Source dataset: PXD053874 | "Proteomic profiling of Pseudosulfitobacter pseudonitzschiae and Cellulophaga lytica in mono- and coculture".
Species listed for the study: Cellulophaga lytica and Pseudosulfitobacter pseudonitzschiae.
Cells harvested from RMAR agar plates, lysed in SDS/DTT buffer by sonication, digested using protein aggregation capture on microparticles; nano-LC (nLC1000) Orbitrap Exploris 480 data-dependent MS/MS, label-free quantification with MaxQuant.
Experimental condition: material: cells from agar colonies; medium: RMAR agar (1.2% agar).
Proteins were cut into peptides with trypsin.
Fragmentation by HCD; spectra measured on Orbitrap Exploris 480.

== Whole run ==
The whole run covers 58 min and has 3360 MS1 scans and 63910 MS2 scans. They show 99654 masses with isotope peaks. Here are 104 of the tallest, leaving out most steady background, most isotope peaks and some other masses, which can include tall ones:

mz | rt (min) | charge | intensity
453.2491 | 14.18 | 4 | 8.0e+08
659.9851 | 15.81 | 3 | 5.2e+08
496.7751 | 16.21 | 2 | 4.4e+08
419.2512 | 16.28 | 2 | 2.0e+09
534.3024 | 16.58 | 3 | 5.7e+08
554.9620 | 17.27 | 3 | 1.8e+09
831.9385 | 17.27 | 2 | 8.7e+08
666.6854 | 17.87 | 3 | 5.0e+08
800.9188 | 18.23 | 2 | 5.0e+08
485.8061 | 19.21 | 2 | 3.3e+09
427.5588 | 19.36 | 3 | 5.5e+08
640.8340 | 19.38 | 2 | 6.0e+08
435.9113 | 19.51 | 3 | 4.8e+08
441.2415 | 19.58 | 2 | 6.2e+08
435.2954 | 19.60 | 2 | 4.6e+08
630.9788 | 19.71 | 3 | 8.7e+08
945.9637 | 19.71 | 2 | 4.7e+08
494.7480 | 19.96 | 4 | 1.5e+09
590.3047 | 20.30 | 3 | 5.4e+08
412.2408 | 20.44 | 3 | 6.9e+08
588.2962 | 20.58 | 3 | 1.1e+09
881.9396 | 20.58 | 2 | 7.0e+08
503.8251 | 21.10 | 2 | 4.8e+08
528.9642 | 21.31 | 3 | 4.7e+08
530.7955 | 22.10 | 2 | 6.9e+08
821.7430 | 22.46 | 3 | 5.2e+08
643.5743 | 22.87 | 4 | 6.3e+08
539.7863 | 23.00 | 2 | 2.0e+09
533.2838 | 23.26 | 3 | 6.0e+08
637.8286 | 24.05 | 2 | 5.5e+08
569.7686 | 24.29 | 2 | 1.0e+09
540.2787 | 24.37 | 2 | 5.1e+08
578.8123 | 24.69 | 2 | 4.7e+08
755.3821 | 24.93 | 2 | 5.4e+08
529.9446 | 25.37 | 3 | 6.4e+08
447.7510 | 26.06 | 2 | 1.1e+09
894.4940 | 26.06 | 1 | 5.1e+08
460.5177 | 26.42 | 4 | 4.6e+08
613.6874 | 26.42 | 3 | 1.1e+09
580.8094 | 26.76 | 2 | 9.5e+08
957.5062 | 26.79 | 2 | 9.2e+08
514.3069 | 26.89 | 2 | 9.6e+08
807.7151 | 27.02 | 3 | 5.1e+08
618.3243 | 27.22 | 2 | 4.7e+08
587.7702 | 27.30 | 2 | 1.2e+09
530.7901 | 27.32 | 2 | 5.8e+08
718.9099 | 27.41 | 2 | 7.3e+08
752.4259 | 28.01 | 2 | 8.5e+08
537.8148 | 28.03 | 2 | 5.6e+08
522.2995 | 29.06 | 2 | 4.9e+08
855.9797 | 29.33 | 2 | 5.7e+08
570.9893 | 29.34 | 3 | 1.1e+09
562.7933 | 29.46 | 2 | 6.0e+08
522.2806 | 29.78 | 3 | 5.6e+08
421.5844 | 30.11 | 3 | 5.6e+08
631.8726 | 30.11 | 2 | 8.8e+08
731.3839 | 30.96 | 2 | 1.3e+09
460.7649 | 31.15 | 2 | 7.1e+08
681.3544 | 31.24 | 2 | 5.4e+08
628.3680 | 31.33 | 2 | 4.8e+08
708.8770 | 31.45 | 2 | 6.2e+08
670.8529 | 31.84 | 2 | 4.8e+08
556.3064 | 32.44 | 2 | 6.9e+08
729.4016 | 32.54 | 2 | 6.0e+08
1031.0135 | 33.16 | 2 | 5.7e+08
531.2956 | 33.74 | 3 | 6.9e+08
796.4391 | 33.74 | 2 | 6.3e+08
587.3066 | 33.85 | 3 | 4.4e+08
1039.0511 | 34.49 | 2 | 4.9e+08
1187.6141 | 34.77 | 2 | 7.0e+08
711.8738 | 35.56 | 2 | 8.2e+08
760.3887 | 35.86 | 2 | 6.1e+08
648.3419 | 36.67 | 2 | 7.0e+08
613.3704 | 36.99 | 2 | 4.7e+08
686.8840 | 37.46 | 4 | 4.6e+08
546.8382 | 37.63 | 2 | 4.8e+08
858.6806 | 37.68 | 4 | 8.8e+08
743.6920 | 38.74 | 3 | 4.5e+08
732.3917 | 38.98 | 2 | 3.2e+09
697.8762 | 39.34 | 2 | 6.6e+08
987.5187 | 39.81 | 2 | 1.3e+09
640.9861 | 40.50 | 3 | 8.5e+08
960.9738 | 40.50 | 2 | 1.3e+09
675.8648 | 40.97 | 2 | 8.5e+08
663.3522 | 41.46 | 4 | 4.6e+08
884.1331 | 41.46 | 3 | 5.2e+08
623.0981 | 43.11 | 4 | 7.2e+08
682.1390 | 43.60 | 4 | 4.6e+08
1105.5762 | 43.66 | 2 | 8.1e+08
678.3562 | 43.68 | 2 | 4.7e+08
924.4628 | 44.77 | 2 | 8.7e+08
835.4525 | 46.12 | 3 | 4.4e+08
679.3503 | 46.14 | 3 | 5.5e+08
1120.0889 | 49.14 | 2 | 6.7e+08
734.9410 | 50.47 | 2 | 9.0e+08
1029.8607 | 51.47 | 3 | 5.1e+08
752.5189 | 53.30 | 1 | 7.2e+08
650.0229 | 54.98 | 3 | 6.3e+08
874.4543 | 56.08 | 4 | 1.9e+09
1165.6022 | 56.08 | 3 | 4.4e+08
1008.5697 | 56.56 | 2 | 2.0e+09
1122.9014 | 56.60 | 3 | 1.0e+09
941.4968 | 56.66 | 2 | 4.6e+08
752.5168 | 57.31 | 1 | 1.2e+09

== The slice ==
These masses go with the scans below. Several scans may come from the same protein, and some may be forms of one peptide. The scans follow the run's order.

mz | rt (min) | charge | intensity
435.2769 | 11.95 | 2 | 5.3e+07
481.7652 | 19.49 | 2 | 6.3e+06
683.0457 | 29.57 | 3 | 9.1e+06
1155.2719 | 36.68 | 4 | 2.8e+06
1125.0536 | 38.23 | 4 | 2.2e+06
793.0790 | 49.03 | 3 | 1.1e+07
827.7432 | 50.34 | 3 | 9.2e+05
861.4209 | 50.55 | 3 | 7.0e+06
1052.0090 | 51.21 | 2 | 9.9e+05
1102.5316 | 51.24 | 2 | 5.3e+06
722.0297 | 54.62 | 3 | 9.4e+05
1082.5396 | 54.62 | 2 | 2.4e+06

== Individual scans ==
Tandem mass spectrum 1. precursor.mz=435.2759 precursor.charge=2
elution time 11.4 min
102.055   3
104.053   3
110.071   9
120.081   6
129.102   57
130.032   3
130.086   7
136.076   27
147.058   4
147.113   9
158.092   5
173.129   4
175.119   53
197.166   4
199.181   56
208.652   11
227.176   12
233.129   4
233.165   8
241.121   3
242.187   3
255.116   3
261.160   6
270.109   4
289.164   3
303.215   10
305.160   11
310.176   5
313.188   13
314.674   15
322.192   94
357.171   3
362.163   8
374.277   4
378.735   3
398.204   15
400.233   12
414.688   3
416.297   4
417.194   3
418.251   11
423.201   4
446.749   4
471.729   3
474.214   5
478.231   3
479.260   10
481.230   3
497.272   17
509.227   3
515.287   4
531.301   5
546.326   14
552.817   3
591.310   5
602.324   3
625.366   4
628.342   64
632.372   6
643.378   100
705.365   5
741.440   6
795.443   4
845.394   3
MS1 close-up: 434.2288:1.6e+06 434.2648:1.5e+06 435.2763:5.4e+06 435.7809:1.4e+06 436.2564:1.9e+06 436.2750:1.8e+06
Matched peaks: 129.102 y1-18, 130.086 y1-17, 147.113 y1, 199.181 a2, 227.176 b2, 270.109 internal PGD, 313.188 y6-18^2, 322.192 y6^2, 374.277 y3, 378.735 y7^2, 398.204 internal PGDK, 497.272 internal PGDKV, 546.326 y5, 625.366 y6-18, 643.378 y6
Matches:
1. LLPGDKVK - 98%
From: Translation initiation factor IF-1 (infA, F0RF13)

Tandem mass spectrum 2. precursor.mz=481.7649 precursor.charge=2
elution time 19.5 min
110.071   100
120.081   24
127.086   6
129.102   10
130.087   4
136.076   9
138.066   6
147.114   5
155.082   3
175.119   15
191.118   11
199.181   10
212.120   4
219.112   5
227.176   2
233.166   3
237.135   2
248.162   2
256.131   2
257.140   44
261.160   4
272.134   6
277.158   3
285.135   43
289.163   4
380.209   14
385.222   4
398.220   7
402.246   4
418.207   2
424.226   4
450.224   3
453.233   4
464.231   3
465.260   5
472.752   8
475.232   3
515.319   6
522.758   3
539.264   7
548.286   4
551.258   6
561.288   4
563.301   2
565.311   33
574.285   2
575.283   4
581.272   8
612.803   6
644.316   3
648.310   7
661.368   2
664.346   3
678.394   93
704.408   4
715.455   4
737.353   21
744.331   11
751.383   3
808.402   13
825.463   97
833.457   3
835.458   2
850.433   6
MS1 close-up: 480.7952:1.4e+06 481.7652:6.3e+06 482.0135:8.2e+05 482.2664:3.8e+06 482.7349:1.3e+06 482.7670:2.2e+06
Matched peaks: 110.071 Imm-H, 120.081 Imm-F, 136.076 Imm-Y, 175.119 y1, 233.166 internal FI-28, 257.140 a2, 261.160 internal FI, 272.134 y2-17, 277.158 internal IY, 285.135 b2, 289.163 y2, 380.209 b3-18, 385.222 y3-17, 398.220 b3, 402.246 y3, 424.226 internal FIY, 548.286 y4-17, 561.288 b4, 565.311 y4, 661.368 y5-17, 678.394 y5, 825.463 y6
Matches:
1. HFIYINR - 99%
From: ABC-1 domain-containing protein (Celly_3162, F0RE24)

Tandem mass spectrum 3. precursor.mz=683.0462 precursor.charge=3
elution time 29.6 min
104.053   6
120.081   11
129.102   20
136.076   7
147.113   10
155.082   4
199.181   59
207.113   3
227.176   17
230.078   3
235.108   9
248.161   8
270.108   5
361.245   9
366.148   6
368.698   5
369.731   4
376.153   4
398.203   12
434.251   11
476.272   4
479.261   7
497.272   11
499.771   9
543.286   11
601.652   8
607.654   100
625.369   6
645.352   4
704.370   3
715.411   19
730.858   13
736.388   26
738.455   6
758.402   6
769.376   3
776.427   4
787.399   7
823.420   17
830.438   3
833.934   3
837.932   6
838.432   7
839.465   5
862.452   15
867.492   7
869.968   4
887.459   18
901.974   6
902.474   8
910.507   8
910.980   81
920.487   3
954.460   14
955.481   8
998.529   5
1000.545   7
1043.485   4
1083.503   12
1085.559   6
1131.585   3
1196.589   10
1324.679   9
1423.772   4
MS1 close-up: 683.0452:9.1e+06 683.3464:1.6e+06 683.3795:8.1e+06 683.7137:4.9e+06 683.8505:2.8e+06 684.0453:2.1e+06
Relative to scan 1, this peptide measures about 1177.58 Da heavier. Shared peaks include scan 1's b2 and y1. Moved by the same mass, divided by the ion's charge: that scan's y6^2 to 910.980 (y16^2 here).
Matched peaks: 104.053 Imm-M, 129.102 y1-18, 136.076 Imm-Y, 147.113 y1, 155.082 internal PG, 199.181 a2, 227.176 b2, 248.161 y2, 270.108 internal PGD, 361.245 y3, 368.698 y6^2, 376.153 internal PYD, 398.203 internal PGDK, 476.272 y4, 497.272 internal PGDKV, 607.654 y16^3, 625.369 internal PGDKVK, 645.352 y17^3, 736.388 y6, 776.427 y13^2, 823.420 y7, 833.934 y14^2, 862.452 y15^2, 901.974 y16-18^2, 902.474 y16-18^2+i, 910.980 y16^2, 954.460 y8, 1083.503 y9, 1196.589 y10, 1324.679 y11
Matches:
1. LLPGDKVKLEMSPYDLTK - 99%
From: Translation initiation factor IF-1 (infA, F0RF13)

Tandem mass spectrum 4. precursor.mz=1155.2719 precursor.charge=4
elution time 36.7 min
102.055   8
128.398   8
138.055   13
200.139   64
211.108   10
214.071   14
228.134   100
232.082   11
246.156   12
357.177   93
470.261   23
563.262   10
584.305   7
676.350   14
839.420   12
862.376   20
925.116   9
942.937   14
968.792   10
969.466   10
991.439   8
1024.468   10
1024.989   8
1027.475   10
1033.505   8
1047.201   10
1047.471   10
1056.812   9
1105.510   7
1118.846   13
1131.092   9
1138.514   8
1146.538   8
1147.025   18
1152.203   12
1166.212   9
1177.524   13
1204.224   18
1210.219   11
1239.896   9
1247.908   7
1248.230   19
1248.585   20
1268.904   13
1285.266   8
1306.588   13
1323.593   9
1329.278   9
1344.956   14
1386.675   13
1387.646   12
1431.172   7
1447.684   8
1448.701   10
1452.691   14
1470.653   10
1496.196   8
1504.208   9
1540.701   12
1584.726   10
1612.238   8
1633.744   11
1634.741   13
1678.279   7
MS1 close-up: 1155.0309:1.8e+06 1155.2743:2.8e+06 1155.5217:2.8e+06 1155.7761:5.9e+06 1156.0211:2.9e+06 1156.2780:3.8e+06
Matched peaks: no assignments
Matches: no peptide assigned

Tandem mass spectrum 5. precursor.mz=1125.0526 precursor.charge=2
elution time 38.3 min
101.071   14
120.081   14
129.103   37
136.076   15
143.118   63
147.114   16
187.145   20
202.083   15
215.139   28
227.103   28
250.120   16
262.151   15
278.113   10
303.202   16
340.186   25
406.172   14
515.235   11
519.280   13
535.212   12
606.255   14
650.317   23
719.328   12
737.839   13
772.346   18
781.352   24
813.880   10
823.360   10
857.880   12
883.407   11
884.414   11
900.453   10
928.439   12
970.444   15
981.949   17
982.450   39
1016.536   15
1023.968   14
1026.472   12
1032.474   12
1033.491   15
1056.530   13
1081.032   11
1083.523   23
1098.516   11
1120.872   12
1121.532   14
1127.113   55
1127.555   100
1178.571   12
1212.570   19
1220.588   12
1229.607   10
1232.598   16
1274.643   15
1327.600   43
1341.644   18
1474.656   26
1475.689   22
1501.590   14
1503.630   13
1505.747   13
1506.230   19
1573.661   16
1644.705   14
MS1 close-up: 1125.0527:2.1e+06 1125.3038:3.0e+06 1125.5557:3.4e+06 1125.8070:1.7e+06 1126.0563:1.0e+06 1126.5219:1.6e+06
Matched peaks: no assignments
Matches: unassigned

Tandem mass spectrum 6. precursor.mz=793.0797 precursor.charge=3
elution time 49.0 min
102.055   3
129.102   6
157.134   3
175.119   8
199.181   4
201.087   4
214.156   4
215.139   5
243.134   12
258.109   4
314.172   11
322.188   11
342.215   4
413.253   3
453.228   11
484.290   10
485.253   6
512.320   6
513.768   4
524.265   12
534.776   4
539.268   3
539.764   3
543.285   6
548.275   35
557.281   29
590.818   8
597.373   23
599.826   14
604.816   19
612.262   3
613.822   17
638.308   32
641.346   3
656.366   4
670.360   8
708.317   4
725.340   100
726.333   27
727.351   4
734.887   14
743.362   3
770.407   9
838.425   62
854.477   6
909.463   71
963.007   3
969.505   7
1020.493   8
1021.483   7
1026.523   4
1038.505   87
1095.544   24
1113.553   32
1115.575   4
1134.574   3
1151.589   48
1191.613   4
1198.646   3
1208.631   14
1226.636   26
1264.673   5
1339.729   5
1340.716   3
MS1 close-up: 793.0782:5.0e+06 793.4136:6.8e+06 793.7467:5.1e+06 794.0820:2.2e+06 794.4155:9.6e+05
Matched peaks: 102.055 Imm-E, 175.119 y1, 201.087 internal EA, 214.156 b2, 215.139 internal IE-28, 243.134 internal IE, 258.109 internal EQ, 314.172 internal AIE, 322.188 y2, 342.215 b3, 413.253 b4, 453.228 y3, 484.290 b5, 485.253 b9^2, 513.768 b10^2, 524.265 y4, 548.275 b11-18^2, 557.281 b11^2, 597.373 b6, 604.816 b12-18^2, 613.822 b12^2, 638.308 y5, 670.360 b13^2, 708.317 y6-17, 725.340 y6, 734.887 b14^2, 770.407 b15^2, 838.425 y7, 854.477 b8, 909.463 y8, 963.007 b19^2, 969.505 b9, 1020.493 y9-18, 1021.483 y9-17, 1026.523 b10, 1038.505 y9, 1095.544 b11-18, 1113.553 b11, 1134.574 y10-17, 1151.589 y10, 1198.646 a12, 1208.631 b12-18, 1226.636 b12, 1264.673 y11, 1339.729 b13
Matches:
1. AK[+14.0157]QAAIEQDGSIIEALSNAMFR - 90%
From: Translation initiation factor IF-1 (infA, F0RF13)

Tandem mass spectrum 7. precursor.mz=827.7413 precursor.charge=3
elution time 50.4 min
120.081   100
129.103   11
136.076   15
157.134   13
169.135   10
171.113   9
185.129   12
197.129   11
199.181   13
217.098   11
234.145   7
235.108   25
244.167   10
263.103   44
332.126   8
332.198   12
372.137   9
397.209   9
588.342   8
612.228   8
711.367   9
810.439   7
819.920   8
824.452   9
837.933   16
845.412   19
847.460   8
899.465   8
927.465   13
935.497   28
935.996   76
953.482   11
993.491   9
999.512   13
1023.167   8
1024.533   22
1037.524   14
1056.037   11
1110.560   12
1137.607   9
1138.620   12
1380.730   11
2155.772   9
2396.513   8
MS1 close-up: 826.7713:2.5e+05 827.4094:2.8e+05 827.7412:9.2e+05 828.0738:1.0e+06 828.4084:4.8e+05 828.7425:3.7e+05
Matched peaks: 120.081 Imm-F, 129.103 y1-18, 136.076 Imm-Y, 157.134 internal IA-28, 169.135 internal PV-28, 171.113 internal LG, 185.129 internal IA, 197.129 internal PV, 234.145 y2, 235.108 a2, 263.103 b2, 397.209 y3, 612.228 b5, 711.367 y6, 824.452 y7, 935.497 y16^2, 1024.533 y9, 1137.607 y10, 1138.620 y10+i
Matches:
1. FDFSDPVFFNQIAELGEKYSK - 90%
From: ABC-1 domain-containing protein (Celly_3162, F0RE24)

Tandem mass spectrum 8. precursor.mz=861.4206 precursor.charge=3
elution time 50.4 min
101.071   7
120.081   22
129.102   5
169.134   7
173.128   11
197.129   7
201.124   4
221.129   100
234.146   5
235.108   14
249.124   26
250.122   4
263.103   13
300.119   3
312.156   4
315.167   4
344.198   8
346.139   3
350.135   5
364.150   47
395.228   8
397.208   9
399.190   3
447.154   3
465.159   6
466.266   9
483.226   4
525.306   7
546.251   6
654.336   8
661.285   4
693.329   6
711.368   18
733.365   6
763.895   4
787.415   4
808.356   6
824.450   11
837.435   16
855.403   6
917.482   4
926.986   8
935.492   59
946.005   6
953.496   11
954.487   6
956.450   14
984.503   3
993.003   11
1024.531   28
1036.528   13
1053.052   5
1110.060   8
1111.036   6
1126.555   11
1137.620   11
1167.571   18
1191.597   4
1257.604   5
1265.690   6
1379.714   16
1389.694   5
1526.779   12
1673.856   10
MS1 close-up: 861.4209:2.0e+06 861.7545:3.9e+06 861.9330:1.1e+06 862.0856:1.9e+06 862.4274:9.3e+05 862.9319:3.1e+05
Relative to scan 7, the neutral mass is about 101.04 Da heavier. Shared peaks include scan 7's y2, y3, y6, y7, y9, y10 and y16^2. Moved by the same mass: that scan's b2 to 364.150 (b3 here).
Matched peaks: 101.071 Imm-Q, 120.081 Imm-F, 129.102 y1-18, 169.134 internal PV-28, 197.129 internal PV, 221.129 a2, 234.146 y2, 235.108 internal FS, 249.124 b2, 263.103 internal FD, 300.119 internal SDP, 312.156 internal DPV, 315.167 internal GEK, 344.198 internal PVF, 346.139 b3-18, 350.135 internal DFS, 364.150 b3, 397.208 y3, 399.190 internal SDPV, 465.159 internal DFSD, 525.306 y4, 654.336 y5, 711.368 y6, 733.365 internal PVFFNQ, 763.895 y13^2, 824.450 y7, 837.435 y14^2, 855.403 parent-18^3, 926.986 y16-17^2, 935.492 y16^2, 953.496 y8, 984.503 y17-17^2, 993.003 y17^2, 1024.531 y9, 1036.528 y18^2, 1110.060 y19^2, 1137.620 y10, 1167.571 y20^2, 1265.690 y11, 1379.714 y12, 1526.779 y13, 1673.856 y14
Matches:
1. TFDFSDPVFFNQIAELGEKYSK - 99%
From: ABC-1 domain-containing protein (Celly_3162, F0RE24)

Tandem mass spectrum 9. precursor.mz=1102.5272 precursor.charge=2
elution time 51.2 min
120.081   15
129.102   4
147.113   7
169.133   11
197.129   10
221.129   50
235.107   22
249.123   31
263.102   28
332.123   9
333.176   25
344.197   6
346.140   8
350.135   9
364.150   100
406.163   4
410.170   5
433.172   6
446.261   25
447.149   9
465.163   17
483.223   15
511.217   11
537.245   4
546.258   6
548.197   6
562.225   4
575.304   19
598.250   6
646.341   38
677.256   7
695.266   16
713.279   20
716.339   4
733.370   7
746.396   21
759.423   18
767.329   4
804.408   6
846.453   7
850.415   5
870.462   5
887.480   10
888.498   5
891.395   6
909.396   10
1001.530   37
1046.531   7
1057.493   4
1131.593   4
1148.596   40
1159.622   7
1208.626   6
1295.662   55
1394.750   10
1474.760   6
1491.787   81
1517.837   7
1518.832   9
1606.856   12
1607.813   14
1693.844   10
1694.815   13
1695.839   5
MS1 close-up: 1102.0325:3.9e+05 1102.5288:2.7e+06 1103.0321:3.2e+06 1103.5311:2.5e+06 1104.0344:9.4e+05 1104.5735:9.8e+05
Compared with scan 8, the neutral mass is about 378.20 Da lighter. Shared peaks include that scan's b2 and b3. Shifted by that mass: that scan's y6 to 333.176 (y3 here), y7 to 446.261 (y4 here), y8 to 575.304 (y5 here), y9 to 646.341 (y6 here), y10 to 759.423 (y7 here).
Matched peaks: 120.081 Imm-F, 129.102 y1-18, 147.113 y1, 169.133 internal PV-28, 197.129 internal PV, 221.129 a2, 235.107 internal FS, 249.123 b2, 263.102 internal FD, 332.123 internal DFS-18, 333.176 y3, 344.197 internal PVF, 346.140 b3-18, 350.135 internal DFS, 364.150 b3, 410.170 internal FDF, 446.261 y4, 465.163 internal DFSD, 483.223 a4, 511.217 b4, 537.245 internal FFNQ, 575.304 y5, 598.250 b5, 646.341 y6, 695.266 b6-18, 713.279 b6, 733.370 internal PVFFNQ, 746.396 y13^2, 759.423 y7, 870.462 y8-17, 887.480 y8, 891.395 b8-18, 909.396 b8, 1001.530 y9, 1148.596 y10, 1295.662 y11, 1474.760 y13-17, 1491.787 y13, 1693.844 y15
Matches:
1. TFDFSDPVFFNQIAELGEK - 90%
From: ABC-1 domain-containing protein (Celly_3162, F0RE24)

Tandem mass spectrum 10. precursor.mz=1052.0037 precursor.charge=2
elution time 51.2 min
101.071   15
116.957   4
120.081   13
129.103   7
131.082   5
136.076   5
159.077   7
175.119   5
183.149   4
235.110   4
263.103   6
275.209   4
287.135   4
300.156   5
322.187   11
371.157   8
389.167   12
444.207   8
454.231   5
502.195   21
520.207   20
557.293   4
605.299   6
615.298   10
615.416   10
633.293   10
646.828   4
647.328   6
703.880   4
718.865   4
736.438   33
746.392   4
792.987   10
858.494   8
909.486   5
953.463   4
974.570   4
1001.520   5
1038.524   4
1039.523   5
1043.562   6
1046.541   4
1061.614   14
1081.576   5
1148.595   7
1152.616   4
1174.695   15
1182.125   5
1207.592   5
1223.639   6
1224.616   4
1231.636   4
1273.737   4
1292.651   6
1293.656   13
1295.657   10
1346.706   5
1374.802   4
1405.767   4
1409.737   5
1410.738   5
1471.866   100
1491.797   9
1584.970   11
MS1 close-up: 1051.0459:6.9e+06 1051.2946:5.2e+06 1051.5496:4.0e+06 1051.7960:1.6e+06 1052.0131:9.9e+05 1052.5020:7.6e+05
Against scan 9, this peptide measures about 101.05 Da lighter. The peaks in common include that scan's y9, y10, y11, y13 and y13^2. Shifted by that mass: that scan's b3 to 263.103 (b2 here).
Matched peaks: 101.071 Imm-Q, 120.081 Imm-F, 129.103 y1-18, 235.110 a2, 263.103 b2, 557.293 y5-18, 746.392 y13^2, 1001.520 y9, 1148.595 y10, 1295.657 y11, 1491.797 y13
Matches:
1. FDFSDPVFFNQIAELGEK - 75%
From: ABC-1 domain-containing protein (Celly_3162, F0RE24), if the peptide is right

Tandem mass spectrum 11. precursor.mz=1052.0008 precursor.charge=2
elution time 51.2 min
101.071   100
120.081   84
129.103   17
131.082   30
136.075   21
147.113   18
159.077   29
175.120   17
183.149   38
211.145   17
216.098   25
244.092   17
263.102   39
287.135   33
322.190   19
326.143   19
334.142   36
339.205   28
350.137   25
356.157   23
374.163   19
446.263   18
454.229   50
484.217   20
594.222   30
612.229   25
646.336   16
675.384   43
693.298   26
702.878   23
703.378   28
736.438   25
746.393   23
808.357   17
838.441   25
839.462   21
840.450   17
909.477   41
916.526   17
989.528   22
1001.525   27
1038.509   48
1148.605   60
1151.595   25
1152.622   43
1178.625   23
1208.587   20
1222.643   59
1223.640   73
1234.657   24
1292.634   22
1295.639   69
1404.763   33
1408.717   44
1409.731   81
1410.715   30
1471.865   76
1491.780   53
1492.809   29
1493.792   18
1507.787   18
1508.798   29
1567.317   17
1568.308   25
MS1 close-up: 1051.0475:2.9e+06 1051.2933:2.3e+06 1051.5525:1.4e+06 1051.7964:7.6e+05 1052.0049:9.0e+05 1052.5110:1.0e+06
Against scan 9, the neutral mass is about 101.05 Da lighter. Shared peaks include scan 9's y1, y4, y6, y9, y10, y11, y13 and y13^2. Moved by the same mass: that scan's b3 to 263.102 (b2 here), b6 to 612.229 (b5 here), b8 to 808.357 (b7 here).
Matched peaks: 101.071 Imm-Q, 120.081 Imm-F, 129.103 y1-18, 147.113 y1, 263.102 b2, 350.137 internal DFS, 446.263 y4, 594.222 b5-18, 612.229 b5, 646.336 y6, 746.393 y13^2, 808.357 b7, 1001.525 y9, 1148.605 y10, 1295.639 y11, 1491.780 y13
Matches:
1. FDFSDPVFFNQIAELGEK - 85%
From: ABC-1 domain-containing protein (Celly_3162, F0RE24)

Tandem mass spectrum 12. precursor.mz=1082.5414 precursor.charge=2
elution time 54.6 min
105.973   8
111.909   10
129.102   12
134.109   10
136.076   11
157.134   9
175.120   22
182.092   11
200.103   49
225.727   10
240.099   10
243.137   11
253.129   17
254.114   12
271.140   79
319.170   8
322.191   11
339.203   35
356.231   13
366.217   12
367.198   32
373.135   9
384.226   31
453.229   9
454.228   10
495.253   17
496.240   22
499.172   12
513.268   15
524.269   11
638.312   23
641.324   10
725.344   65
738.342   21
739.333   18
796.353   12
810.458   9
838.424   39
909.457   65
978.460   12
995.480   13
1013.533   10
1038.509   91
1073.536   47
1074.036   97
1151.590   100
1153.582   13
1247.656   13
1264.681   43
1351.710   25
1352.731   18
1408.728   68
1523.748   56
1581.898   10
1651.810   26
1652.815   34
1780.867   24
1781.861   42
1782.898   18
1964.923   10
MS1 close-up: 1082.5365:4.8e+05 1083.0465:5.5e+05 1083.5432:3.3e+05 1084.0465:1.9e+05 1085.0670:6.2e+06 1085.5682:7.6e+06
Relative to scan 6, this peptide measures about 213.15 Da lighter. Shared peaks include that scan's y4, y5, y6, y7, y8, y9, y10 and y11. Moved by the same mass: scan 6's b4 to 200.103 (b2 here), b5 to 271.140 (b3 here), b6 to 384.226 (b4 here), b8 to 641.324 (b6 here).
Matched peaks: 175.120 y1, 182.092 b2-18, 200.103 b2, 243.137 internal IE, 253.129 b3-18, 254.114 b3-17, 271.140 b3, 322.191 y2, 356.231 a4, 366.217 b4-18, 367.198 b4-17, 373.135 internal EQD, 384.226 b4, 453.229 y3, 495.253 b5-18, 496.240 b5-17, 513.268 b5, 524.269 y4, 638.312 y5, 641.324 b6, 725.344 y6, 738.342 b7-18, 739.333 b7-17, 796.353 b8-17, 838.424 y7, 909.457 y8, 995.480 b10-18, 1038.509 y9, 1073.536 parent-18^2, 1074.036 parent-17^2, 1151.590 y10, 1247.656 y11-17, 1264.681 y11, 1351.710 y12, 1408.728 y13, 1523.748 y14, 1651.810 y15, 1652.815 y15+i, 1780.867 y16, 1781.861 y16+i
Matches:
1. QAAIEQDGSIIEALSNAMFR - 99%
From: Translation initiation factor IF-1 (infA, F0RF13)

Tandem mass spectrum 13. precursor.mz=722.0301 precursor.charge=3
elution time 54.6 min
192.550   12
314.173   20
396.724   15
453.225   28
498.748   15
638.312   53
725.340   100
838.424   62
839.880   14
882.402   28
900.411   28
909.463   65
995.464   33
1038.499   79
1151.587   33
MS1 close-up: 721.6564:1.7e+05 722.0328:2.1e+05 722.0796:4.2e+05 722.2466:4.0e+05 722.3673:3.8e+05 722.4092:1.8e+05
The same neutral mass as scan 12, in a different charge state and at about the same time. Shared peaks include scan 12's y3, y5, y6, y7, y8, y9 and y10.
Matched peaks: 314.173 internal AIE, 453.225 y3, 638.312 y5, 725.340 y6, 838.424 y7, 882.402 b9-18, 900.411 b9, 909.463 y8, 995.464 b10-18, 1038.499 y9, 1151.587 y10
Matches:
1. QAAIEQDGSIIEALSNAMFR - 90%
From: Translation initiation factor IF-1 (infA, F0RF13)

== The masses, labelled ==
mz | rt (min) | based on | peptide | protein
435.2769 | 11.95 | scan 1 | LLPGDKVK | infA
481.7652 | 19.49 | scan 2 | HFIYINR | ABC-1 domain-containing protein (F0RE24)
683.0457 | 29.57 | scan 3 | LLPGDKVKLEMSPYDLTK | infA
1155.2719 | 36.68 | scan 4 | unknown | -
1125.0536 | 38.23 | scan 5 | unknown | -
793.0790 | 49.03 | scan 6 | AK[+14.0157]QAAIEQDGSIIEALSNAMFR | infA
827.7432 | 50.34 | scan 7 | FDFSDPVFFNQIAELGEKYSK | ABC-1 domain-containing protein (F0RE24)
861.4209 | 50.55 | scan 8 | TFDFSDPVFFNQIAELGEKYSK | ABC-1 domain-containing protein (F0RE24)
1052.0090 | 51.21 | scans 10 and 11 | FDFSDPVFFNQIAELGEK | ABC-1 domain-containing protein (F0RE24)
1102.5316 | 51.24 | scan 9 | TFDFSDPVFFNQIAELGEK | ABC-1 domain-containing protein (F0RE24)
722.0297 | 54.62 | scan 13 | QAAIEQDGSIIEALSNAMFR | infA
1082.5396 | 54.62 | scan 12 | QAAIEQDGSIIEALSNAMFR | infA

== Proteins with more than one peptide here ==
- Scans 1, 3, 6, 12 and 13: 4 peptides of Translation initiation factor IF-1 (infA, F0RF13). These scans cover residues 2-23 and 47-64 of its 71 residues.
- Scans 2, 7, 8, 9 and 11: 5 peptides of ABC-1 domain-containing protein (Celly_3162, F0RE24). These scans cover residues 369-390 and 405-411 of its 436 residues. Scan 10 may belong here too.